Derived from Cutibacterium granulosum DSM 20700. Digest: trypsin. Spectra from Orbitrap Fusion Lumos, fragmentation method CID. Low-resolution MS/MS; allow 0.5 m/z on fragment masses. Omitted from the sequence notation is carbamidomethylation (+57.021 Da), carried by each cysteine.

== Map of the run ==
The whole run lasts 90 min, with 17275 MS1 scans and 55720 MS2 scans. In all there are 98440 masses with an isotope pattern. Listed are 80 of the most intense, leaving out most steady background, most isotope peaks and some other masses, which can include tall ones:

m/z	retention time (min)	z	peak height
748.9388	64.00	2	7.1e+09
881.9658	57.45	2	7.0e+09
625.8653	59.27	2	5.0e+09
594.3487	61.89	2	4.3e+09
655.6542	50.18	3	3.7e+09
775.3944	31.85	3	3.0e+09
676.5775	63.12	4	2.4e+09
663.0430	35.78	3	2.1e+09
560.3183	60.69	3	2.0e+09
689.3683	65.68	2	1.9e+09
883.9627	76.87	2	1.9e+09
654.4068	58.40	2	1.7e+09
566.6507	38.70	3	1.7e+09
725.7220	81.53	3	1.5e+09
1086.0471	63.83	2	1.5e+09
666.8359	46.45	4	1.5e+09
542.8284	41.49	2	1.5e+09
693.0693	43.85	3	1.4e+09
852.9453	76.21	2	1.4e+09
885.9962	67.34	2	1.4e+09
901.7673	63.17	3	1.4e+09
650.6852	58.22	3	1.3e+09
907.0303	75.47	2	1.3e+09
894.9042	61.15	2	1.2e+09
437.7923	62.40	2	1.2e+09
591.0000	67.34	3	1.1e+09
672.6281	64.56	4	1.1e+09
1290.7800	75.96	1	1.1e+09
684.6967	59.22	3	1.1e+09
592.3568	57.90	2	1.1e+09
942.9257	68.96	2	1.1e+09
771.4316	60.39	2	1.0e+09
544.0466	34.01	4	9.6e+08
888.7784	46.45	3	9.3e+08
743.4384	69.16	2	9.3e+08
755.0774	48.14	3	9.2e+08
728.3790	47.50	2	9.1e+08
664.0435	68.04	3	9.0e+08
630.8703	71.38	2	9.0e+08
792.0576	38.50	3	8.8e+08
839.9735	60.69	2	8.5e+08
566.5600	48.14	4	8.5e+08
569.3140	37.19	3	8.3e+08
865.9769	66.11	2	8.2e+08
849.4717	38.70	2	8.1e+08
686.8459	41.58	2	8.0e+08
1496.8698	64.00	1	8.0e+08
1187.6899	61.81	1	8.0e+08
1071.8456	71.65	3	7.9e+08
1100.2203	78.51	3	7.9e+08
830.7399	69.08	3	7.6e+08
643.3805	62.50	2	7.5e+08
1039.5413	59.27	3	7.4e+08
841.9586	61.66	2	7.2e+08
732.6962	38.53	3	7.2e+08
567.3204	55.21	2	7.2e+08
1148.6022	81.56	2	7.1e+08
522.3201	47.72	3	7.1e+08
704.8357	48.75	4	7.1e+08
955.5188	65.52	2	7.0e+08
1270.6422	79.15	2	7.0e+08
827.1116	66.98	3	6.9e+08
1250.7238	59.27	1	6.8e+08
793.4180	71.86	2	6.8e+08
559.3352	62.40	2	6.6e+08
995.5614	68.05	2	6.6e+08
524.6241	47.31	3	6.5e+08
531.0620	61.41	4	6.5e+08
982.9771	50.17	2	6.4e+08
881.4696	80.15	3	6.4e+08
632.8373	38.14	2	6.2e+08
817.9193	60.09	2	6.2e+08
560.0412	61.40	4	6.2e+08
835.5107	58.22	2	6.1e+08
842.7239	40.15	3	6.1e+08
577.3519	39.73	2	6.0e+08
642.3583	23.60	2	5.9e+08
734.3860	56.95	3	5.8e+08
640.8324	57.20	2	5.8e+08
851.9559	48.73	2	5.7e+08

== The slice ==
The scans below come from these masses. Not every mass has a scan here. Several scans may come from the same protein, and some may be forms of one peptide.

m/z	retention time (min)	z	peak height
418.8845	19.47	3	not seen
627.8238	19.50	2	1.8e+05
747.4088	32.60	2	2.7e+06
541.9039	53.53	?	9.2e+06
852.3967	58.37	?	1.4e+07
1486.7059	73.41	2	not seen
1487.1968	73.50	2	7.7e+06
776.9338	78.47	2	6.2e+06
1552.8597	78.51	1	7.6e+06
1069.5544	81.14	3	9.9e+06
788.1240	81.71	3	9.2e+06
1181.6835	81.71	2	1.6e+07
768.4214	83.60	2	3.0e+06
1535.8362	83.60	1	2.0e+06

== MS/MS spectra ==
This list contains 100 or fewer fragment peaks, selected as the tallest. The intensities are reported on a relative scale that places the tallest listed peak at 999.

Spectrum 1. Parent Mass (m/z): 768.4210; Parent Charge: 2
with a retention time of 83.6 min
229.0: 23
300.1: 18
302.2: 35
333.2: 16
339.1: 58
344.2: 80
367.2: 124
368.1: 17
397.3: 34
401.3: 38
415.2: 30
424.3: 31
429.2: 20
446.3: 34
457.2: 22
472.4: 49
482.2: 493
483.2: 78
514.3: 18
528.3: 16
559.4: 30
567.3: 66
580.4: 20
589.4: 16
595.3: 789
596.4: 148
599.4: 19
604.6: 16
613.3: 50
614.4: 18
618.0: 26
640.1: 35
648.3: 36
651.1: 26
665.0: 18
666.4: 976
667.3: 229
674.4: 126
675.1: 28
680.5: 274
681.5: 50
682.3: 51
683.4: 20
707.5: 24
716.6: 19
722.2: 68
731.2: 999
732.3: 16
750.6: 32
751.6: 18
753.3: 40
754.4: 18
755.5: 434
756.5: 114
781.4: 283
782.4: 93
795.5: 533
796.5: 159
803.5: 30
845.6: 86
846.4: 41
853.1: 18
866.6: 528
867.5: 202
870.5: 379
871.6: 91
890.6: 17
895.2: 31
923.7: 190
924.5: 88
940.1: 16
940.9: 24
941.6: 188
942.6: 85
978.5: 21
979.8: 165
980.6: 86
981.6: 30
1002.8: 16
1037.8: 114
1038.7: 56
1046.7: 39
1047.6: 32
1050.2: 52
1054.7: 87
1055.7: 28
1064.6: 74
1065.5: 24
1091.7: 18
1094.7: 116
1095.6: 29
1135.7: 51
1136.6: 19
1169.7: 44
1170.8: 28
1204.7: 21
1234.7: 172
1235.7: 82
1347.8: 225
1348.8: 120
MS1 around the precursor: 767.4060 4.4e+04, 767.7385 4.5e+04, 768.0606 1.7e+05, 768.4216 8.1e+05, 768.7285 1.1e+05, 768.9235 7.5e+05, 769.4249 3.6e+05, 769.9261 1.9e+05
Best hit: [Gln->pyro-Glu]-QAALDLADPSVAVLIG 99%
Protein: Phosphoenolpyruvate-protein phosphotransferase (L860_09580, A0A9X5R305)
Assigned peaks: 302.2 (y3), 401.3 (y4), 472.4 (y5), 755.5 (y8), 870.5 (y9), 941.6 (y10), 1054.7 (y11), 1169.7 (y12), 367.2 (b4), 482.2 (b5), 595.3 (b6), 666.4 (b7), 781.4 (b8), 1064.6 (b11), 1135.7 (b12), 1234.7 (b13), 1347.8 (b14), 648.3 (b7-H2O), 1046.7 (b11-H2O), 567.3 (a6), 368.1 (b4 M+1), 483.2 (b5 M+1), 596.4 (b6 M+1), 667.3 (b7 M+1), 756.5 (y8 M+1), 782.4 (b8 M+1), 871.6 (y9 M+1), 942.6 (y10 M+1), 1055.7 (y11 M+1), 1065.5 (b11 M+1), 1136.6 (b12 M+1), 1170.8 (y12 M+1), 1235.7 (b13 M+1), 1348.8 (b14 M+1)

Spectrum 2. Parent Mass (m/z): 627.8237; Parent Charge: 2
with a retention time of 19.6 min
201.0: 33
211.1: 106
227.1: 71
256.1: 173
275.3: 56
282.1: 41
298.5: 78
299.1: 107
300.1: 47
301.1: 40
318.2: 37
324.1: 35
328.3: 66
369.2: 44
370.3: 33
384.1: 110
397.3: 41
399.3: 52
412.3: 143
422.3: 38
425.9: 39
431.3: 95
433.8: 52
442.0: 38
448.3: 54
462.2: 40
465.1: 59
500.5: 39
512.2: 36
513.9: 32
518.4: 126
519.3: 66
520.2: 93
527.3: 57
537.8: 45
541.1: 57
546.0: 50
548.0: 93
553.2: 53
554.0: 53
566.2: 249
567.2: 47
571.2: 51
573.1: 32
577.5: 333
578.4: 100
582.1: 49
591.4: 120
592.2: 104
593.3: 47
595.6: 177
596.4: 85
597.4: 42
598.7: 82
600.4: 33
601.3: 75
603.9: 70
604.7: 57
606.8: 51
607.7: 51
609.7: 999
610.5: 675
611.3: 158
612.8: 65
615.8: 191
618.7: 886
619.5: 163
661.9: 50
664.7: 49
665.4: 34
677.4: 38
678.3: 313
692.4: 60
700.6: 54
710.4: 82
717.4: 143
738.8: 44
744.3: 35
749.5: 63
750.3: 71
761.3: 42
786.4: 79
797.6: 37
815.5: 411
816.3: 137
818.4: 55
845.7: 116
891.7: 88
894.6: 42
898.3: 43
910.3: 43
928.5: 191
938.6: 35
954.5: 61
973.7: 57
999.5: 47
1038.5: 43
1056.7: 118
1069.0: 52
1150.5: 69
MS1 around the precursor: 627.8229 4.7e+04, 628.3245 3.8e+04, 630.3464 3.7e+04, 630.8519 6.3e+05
Best hit: AALALHSAGQCR 99%
Protein: Phosphoenolpyruvate-protein phosphotransferase (L860_09580, A0A9X5R305)
Assigned peaks: 520.2 (y4), 591.4 (y5), 678.3 (y6), 815.5 (y7), 928.5 (y8), 999.5 (y9), 256.1 (b3), 577.5 (b6), 318.2 (y2-NH3), 548.0 (y10-H2O^2), 422.3 (b5-H2O), 717.4 (b8-H2O), 299.1 (a4), 412.3 (a5), 618.7 (prec-H2O^2), 578.4 (b6 M+1), 816.3 (y7 M+1)

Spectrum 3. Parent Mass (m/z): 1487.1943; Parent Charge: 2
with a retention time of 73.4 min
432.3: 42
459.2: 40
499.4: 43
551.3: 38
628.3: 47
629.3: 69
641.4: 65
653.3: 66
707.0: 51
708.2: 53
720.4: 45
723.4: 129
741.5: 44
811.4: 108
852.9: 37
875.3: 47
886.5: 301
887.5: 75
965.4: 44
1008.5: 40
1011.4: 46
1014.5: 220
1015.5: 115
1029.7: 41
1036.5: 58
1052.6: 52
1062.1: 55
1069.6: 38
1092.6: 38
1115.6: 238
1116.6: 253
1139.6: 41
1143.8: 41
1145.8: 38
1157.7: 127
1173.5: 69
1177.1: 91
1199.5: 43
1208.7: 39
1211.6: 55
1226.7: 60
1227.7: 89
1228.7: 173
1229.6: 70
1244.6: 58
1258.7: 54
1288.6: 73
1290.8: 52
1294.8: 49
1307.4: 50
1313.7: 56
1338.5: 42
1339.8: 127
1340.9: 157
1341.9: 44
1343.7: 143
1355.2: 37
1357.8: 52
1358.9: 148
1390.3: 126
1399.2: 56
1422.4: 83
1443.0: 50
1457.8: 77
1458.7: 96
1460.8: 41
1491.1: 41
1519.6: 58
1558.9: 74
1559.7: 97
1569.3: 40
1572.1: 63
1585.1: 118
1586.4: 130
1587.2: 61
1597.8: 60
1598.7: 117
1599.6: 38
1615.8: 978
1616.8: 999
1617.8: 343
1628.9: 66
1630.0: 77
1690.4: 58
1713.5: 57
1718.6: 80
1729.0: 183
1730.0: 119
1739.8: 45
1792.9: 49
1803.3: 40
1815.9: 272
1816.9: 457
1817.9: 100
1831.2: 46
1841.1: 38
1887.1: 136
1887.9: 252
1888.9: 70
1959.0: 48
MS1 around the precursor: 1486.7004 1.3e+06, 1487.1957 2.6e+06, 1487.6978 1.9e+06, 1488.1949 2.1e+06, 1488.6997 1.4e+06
Best hit: SAQVLEPVDFASIGTNDLTQYCMAADR selected as M+1 80%; SAQVLEPVDFASIGTN[Deamidated]DLTQYCMAADR 15%
Either deamidation, or the instrument picked a heavier isotope.
Protein: Phosphoenolpyruvate-protein phosphotransferase (L860_09580, A0A9X5R305)
Assigned peaks (best match): 432.3 (y4), 723.4 (y6), 886.5 (y7), 1014.5 (y8), 1115.6 (y9), 1228.7 (y10), 1457.8 (y12), 1558.9 (y13), 1615.8 (y14), 1729.0 (y15), 1815.9 (y16), 1887.1 (y17), 499.4 (b5), 628.3 (b6), 1157.7 (b11), 1244.6 (b12), 1357.8 (b13), 1630.0 (b16), 1959.0 (b19), 1211.6 (y10-NH3), 1597.8 (y14-H2O), 1598.7 (y14-NH3), 1069.6 (b10-NH3), 1226.7 (b12-H2O), 1227.7 (b12-NH3), 1339.8 (b13-H2O), 1343.7 (y11 or y24^2), 887.5 (y7 M+1), 1015.5 (y8 M+1), 1229.6 (y10 M+1), 1599.6 (y14-NH3 M+1), 1616.8 (y14 M+1), 1730.0 (y15 M+1)

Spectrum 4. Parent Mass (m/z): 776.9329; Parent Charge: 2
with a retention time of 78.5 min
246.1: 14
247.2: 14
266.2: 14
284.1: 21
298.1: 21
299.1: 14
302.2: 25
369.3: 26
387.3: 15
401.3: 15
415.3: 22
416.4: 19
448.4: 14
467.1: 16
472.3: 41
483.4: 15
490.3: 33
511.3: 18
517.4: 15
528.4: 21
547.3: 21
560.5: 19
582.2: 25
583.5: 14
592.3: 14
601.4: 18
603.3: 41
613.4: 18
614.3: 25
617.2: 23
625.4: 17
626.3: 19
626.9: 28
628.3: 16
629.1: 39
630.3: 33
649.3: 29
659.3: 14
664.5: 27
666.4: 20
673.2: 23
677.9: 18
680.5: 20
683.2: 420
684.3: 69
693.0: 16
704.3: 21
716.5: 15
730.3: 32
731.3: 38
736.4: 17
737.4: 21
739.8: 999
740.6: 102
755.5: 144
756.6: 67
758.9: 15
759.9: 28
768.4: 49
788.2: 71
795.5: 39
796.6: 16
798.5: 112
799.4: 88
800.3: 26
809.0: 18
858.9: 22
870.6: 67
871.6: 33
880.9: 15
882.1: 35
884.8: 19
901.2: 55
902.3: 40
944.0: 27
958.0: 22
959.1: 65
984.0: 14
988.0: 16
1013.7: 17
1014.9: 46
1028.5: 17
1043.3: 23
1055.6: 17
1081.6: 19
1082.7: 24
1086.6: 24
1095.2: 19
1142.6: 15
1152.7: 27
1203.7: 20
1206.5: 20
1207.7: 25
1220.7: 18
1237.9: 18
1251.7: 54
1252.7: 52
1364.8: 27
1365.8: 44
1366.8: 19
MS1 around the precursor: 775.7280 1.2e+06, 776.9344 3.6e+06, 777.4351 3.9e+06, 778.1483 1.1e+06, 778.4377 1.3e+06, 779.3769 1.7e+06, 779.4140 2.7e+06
Against scan 1, this peptide measures about 17.02 Da heavier. Recurring here: that scan's y3, y5, y8 and y9. Shifted by that mass: that scan's b7 to 683.2, b8 to 798.5, b12 to 1152.7, b13 to 1251.7, b14 to 1364.8.
Best hit: QAALDLADPSVAVLIG 90%
Protein: Phosphoenolpyruvate-protein phosphotransferase (L860_09580, A0A9X5R305)
Assigned peaks: 302.2 (y3), 472.3 (y5), 755.5 (y8), 870.6 (y9), 683.2 (b7), 798.5 (b8), 1152.7 (b12), 1251.7 (b13), 1364.8 (b14), 684.3 (b7 M+1), 756.6 (y8 M+1), 871.6 (y9 M+1), 1252.7 (b13 M+1)

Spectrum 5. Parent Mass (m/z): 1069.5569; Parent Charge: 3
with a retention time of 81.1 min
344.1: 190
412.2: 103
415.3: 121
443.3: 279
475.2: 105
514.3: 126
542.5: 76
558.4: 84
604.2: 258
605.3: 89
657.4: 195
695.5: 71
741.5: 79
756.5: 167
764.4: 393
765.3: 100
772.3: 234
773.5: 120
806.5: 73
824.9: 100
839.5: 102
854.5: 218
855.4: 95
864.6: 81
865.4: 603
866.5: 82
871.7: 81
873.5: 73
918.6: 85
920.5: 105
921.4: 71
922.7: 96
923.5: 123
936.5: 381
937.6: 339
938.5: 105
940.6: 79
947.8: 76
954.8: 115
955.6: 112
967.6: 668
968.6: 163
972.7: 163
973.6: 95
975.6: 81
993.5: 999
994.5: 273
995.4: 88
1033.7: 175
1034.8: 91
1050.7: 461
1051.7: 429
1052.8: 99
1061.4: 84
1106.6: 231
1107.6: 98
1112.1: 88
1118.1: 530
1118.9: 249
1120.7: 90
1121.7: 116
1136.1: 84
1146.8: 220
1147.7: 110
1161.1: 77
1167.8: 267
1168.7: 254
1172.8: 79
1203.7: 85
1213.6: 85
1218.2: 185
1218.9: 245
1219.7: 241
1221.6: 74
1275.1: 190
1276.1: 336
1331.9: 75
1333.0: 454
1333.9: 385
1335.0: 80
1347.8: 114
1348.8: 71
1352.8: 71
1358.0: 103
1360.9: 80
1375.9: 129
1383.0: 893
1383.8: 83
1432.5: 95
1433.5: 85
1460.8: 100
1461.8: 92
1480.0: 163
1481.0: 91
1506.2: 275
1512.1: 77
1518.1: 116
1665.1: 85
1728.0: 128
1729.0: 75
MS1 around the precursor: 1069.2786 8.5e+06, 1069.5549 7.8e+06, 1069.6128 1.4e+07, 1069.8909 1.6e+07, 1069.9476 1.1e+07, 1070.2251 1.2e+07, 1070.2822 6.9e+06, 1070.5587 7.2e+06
Best hit: LQGELAELLTPWQPAVIQLIGATCEGAGDR 99%
Protein: Phosphoenolpyruvate-protein phosphotransferase (L860_09580, A0A9X5R305)
Assigned peaks: 475.2 (y5), 764.4 (y7), 865.4 (y8), 936.5 (y9), 993.5 (y10), 1106.6 (y11), 1219.7 (y12), 1347.8 (y13), 1460.8 (y14), 1728.0 (y17), 864.6 (y17^2), 1120.7 (y21^2), 741.5 (b7), 854.5 (b8), 967.6 (b9), 1480.0 (b13), 1136.1 (b21^2), 1050.7 (b10-H2O), 1358.0 (b25-H2O^2), 765.3 (y7 M+1), 855.4 (b8 M+1), 866.5 (y8 M+1), 968.6 (b9 M+1), 994.5 (y10 M+1), 1107.6 (y11 M+1), 1348.8 (y13 M+1), 1461.8 (y14 M+1), 1481.0 (b13 M+1)

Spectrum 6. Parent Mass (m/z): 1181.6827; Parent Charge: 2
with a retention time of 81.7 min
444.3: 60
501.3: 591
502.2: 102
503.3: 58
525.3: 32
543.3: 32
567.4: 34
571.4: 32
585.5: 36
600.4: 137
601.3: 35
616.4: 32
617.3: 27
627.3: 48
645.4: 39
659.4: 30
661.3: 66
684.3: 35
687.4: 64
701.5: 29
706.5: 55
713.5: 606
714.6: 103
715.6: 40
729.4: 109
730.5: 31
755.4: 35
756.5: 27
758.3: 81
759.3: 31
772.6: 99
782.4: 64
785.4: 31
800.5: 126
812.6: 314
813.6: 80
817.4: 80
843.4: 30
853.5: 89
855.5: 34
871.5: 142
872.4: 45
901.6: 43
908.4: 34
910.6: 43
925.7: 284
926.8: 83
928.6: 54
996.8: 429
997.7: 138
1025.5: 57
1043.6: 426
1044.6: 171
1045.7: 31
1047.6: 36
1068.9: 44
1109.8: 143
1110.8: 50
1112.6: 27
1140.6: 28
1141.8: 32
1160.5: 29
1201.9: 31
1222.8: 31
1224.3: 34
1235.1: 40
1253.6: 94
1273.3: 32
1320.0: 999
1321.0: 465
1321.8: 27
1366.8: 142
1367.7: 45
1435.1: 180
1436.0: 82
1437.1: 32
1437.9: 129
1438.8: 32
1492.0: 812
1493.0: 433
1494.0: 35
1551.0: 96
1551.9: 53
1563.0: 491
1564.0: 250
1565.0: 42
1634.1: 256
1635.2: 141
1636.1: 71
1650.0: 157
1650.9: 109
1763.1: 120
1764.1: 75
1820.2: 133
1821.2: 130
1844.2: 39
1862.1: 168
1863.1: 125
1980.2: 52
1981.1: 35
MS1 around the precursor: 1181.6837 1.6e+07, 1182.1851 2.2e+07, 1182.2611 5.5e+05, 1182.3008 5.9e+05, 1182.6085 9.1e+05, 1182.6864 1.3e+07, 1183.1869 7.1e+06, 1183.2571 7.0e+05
Best hit: LIGVCGEAAGDPLLALVLVGLGVR 99%
Protein: Phosphoenolpyruvate-protein phosphotransferase (L860_09580, A0A9X5R305)
Assigned peaks: 444.3 (y4), 501.3 (y5), 713.5 (y7), 812.6 (y8), 925.7 (y9), 996.8 (y10), 1109.8 (y11), 1320.0 (y13), 1435.1 (y14), 1492.0 (y15), 1563.0 (y16), 1634.1 (y17), 1763.1 (y18), 1820.2 (y19), 1980.2 (y20), 543.3 (b5), 600.4 (b6), 729.4 (b7), 800.5 (b8), 871.5 (b9), 928.6 (b10), 1043.6 (b11), 1140.6 (b12), 1253.6 (b13), 1366.8 (b14), 1437.9 (b15), 1551.0 (b16), 1650.0 (b17), 1862.1 (b19), 782.4 (b8-H2O), 853.5 (b9-H2O), 1025.5 (b11-H2O), 1844.2 (b19-H2O), 701.5 (a7), 772.6 (a8), 1112.6 (a12), 502.2 (y5 M+1), 601.3 (b6 M+1), 714.6 (y7 M+1), 730.5 (b7 M+1), 813.6 (y8 M+1), 872.4 (b9 M+1), 926.8 (y9 M+1), 997.7 (y10 M+1), 1044.6 (b11 M+1), 1110.8 (y11 M+1), 1321.0 (y13 M+1), 1367.7 (b14 M+1), 1436.0 (y14 M+1), 1438.8 (b15 M+1), 1493.0 (y15 M+1), 1551.9 (b16 M+1), 1564.0 (y16 M+1), 1635.2 (y17 M+1), 1650.9 (b17 M+1), 1764.1 (y18 M+1), 1821.2 (y19 M+1), 1863.1 (b19 M+1), 1981.1 (y20 M+1)

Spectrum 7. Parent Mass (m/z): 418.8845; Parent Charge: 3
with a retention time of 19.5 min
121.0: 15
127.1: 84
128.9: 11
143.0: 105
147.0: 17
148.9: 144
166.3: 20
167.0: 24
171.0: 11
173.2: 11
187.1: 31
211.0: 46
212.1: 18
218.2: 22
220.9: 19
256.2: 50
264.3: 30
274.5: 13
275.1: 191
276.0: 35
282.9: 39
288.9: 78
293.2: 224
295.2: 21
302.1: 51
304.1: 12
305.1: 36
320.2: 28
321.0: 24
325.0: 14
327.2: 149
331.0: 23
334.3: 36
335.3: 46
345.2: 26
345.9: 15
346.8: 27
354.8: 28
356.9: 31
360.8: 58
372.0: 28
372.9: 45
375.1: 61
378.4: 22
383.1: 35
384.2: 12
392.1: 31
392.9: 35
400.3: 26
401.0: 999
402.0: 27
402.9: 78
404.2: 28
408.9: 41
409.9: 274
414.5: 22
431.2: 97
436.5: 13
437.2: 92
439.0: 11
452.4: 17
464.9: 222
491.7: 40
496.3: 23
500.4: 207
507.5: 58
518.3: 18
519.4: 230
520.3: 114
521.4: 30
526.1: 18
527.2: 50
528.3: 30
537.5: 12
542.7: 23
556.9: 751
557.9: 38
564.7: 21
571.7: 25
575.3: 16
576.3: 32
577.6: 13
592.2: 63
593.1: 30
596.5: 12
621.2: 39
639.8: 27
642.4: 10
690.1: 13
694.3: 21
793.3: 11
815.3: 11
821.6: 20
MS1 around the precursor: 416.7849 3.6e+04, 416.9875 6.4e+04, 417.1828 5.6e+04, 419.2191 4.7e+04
Best hit: AALALHSAGQCR 99%
Protein: Phosphoenolpyruvate-protein phosphotransferase (L860_09580, A0A9X5R305)
Assigned peaks: 520.3 (y4), 464.9 (y8^2), 500.4 (y9^2), 556.9 (y10^2), 143.0 (b2), 256.2 (b3), 327.2 (b4), 521.4 (y4 M+1)

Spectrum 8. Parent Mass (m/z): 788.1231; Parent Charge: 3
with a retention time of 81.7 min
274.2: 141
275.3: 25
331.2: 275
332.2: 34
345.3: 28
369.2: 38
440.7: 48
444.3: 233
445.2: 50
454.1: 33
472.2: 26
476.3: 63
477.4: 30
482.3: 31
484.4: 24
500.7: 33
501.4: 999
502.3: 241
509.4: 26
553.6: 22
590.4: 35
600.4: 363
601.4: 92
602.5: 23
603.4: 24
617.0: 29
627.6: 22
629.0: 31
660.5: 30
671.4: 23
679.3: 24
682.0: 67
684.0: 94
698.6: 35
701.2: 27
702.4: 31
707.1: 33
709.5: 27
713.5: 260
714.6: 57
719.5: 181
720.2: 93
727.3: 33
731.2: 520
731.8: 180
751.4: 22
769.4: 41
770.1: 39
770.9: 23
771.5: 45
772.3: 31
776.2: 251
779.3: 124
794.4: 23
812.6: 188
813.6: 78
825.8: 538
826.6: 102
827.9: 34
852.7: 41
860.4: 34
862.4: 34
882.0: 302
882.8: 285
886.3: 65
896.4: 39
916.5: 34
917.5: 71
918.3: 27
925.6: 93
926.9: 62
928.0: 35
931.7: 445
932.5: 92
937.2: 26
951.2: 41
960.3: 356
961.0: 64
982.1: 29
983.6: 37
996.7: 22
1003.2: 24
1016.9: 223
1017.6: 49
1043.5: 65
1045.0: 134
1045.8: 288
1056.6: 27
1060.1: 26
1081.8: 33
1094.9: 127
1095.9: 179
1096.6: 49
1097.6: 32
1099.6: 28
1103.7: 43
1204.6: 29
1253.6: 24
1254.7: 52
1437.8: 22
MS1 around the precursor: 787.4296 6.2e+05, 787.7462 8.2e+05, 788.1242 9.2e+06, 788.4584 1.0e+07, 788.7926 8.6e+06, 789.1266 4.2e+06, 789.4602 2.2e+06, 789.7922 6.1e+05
Same neutral mass as scan 6, at another charge and at about the same time. Recurring here: scan 6's b13, b15, y4, y5, y7, y8, y9 and y10.
Best hit: LIGVCGEAAGDPLLALVLVGLGVR 99%
Protein: Phosphoenolpyruvate-protein phosphotransferase (L860_09580, A0A9X5R305)
Assigned peaks: 274.2 (y2), 331.2 (y3), 444.3 (y4), 501.4 (y5), 713.5 (y7), 812.6 (y8), 925.6 (y9), 996.7 (y10), 660.5 (y13^2), 1043.5 (b11), 1253.6 (b13), 684.0 (b14^2), 1437.8 (b15), 719.5 (b15^2), 776.2 (b16^2), 825.8 (b17^2), 931.7 (b19^2), 960.3 (b20^2), 1016.9 (b21^2), 1045.0 (b22^2), 1094.9 (b23^2), 600.4 (y6 or b6), 882.0 (y18^2 or b18^2), 445.2 (y4 M+1), 502.3 (y5 M+1), 714.6 (y7 M+1), 813.6 (y8 M+1)

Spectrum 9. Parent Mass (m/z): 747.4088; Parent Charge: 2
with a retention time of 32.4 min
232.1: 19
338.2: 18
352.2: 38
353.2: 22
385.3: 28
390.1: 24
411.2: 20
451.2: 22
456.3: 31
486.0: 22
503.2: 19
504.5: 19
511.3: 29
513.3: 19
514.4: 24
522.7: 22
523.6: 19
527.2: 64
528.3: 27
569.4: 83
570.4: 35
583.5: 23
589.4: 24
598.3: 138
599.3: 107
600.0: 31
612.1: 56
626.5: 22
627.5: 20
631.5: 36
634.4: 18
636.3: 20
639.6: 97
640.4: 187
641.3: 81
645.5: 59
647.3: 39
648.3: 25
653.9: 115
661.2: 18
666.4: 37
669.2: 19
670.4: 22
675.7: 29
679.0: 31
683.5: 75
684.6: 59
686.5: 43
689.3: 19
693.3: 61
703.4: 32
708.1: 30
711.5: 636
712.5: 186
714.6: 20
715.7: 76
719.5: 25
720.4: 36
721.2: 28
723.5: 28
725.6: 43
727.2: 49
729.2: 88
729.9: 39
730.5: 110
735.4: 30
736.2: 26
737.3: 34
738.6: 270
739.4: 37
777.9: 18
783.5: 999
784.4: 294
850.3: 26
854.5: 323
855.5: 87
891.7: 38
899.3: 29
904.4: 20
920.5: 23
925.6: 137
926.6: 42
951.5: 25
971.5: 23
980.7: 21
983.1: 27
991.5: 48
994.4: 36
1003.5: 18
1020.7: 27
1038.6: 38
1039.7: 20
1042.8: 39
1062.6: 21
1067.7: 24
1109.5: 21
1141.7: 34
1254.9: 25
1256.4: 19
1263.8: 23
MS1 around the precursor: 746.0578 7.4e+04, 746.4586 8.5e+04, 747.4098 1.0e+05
Best hit: IAEAALAAPSPQQAR 99%
Protein: Phosphoenolpyruvate-protein phosphotransferase (L860_09580, A0A9X5R305)
Assigned peaks: 599.3 (y5), 686.5 (y6), 783.5 (y7), 854.5 (y8), 925.6 (y9), 1038.6 (y10), 385.3 (b4), 456.3 (b5), 569.4 (b6), 640.4 (b7), 711.5 (b8), 683.5 (a8), 738.6 (prec-H2O^2), 570.4 (b6 M+1), 641.3 (b7 M+1), 712.5 (b8 M+1), 784.4 (y7 M+1), 855.5 (y8 M+1), 926.6 (y9 M+1), 1039.7 (y10 M+1)

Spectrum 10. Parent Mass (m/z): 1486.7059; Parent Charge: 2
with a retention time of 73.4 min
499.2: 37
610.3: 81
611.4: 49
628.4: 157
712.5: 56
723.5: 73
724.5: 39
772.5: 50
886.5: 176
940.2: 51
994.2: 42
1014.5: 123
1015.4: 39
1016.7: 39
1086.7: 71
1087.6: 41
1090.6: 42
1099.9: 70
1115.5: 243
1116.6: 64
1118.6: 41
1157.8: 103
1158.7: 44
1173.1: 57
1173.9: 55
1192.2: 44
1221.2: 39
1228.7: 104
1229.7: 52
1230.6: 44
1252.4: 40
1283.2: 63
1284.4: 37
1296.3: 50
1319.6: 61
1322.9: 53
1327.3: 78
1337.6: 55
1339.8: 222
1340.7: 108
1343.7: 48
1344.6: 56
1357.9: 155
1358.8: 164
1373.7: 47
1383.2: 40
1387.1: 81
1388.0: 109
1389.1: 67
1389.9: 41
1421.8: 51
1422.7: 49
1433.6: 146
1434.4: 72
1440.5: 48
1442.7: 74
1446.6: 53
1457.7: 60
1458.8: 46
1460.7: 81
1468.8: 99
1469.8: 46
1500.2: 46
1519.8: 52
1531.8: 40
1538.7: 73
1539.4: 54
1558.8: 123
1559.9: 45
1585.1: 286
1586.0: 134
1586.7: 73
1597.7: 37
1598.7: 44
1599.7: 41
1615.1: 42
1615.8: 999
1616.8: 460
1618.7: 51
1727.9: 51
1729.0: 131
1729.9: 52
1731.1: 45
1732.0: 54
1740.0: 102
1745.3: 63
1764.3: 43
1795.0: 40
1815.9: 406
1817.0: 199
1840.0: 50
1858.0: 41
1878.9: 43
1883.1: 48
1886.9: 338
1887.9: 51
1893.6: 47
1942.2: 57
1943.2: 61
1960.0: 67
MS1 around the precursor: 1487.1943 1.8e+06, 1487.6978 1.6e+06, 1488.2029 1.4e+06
Best hit: SAQVLEPVDFASIGTNDLTQYCMAADR 90%
Protein: Phosphoenolpyruvate-protein phosphotransferase (L860_09580, A0A9X5R305)
Assigned peaks: 723.5 (y6), 886.5 (y7), 1014.5 (y8), 1115.5 (y9), 1228.7 (y10), 1343.7 (y11), 1457.7 (y12), 1558.8 (y13), 1615.8 (y14), 1729.0 (y15), 1815.9 (y16), 1886.9 (y17), 628.4 (b6), 1086.7 (b10), 1157.8 (b11), 1357.9 (b13), 1858.0 (b18), 1597.7 (y14-H2O), 610.3 (b6-H2O), 1339.8 (b13-H2O), 1727.9 (b17-NH3), 1840.0 (b18-H2O), 1942.2 (b19-NH3), 724.5 (y6 M+1), 1015.4 (y8 M+1), 1087.6 (b10 M+1), 1116.6 (y9 M+1), 1158.7 (b11 M+1), 1229.7 (y10 M+1), 1340.7 (b13-H2O M+1), 1358.8 (b13 M+1), 1458.8 (y12 M+1), 1559.9 (y13 M+1), 1616.8 (y14 M+1), 1729.9 (y15 M+1), 1817.0 (y16 M+1), 1887.9 (y17 M+1), 1943.2 (b19-NH3 M+1)

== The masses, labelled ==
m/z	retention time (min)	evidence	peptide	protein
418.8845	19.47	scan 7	AALALHSAGQCR	Phosphoenolpyruvate-protein phosphotransferase (A0A9X5R305)
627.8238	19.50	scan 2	AALALHSAGQCR	Phosphoenolpyruvate-protein phosphotransferase (A0A9X5R305)
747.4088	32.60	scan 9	IAEAALAAPSPQQAR	Phosphoenolpyruvate-protein phosphotransferase (A0A9X5R305)
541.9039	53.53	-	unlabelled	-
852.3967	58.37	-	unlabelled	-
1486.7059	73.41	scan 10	SAQVLEPVDFASIGTNDLTQYCMAADR	Phosphoenolpyruvate-protein phosphotransferase (A0A9X5R305)
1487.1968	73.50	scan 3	SAQVLEPVDFASIGTNDLTQYCMAADR selected as M+1 (uncertain)	Phosphoenolpyruvate-protein phosphotransferase (A0A9X5R305)
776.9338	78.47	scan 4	QAALDLADPSVAVLIG	Phosphoenolpyruvate-protein phosphotransferase (A0A9X5R305)
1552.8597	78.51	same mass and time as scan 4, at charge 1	QAALDLADPSVAVLIG	Phosphoenolpyruvate-protein phosphotransferase (A0A9X5R305)
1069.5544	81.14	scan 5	LQGELAELLTPWQPAVIQLIGATCEGAGDR	Phosphoenolpyruvate-protein phosphotransferase (A0A9X5R305)
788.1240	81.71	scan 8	LIGVCGEAAGDPLLALVLVGLGVR	Phosphoenolpyruvate-protein phosphotransferase (A0A9X5R305)
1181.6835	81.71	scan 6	LIGVCGEAAGDPLLALVLVGLGVR	Phosphoenolpyruvate-protein phosphotransferase (A0A9X5R305)
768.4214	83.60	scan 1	[Gln->pyro-Glu]-QAALDLADPSVAVLIG	Phosphoenolpyruvate-protein phosphotransferase (A0A9X5R305)
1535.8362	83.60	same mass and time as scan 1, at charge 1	[Gln->pyro-Glu]-QAALDLADPSVAVLIG	Phosphoenolpyruvate-protein phosphotransferase (A0A9X5R305)

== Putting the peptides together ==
- Scans 1, 2, 3, 4, 5, 6, 7, 8, 9 and 10: 6 peptides of Phosphoenolpyruvate-protein phosphotransferase (L860_09580, A0A9X5R305). These scans cover residues 420-500, 514-525 and 527-557 of its 557 residues.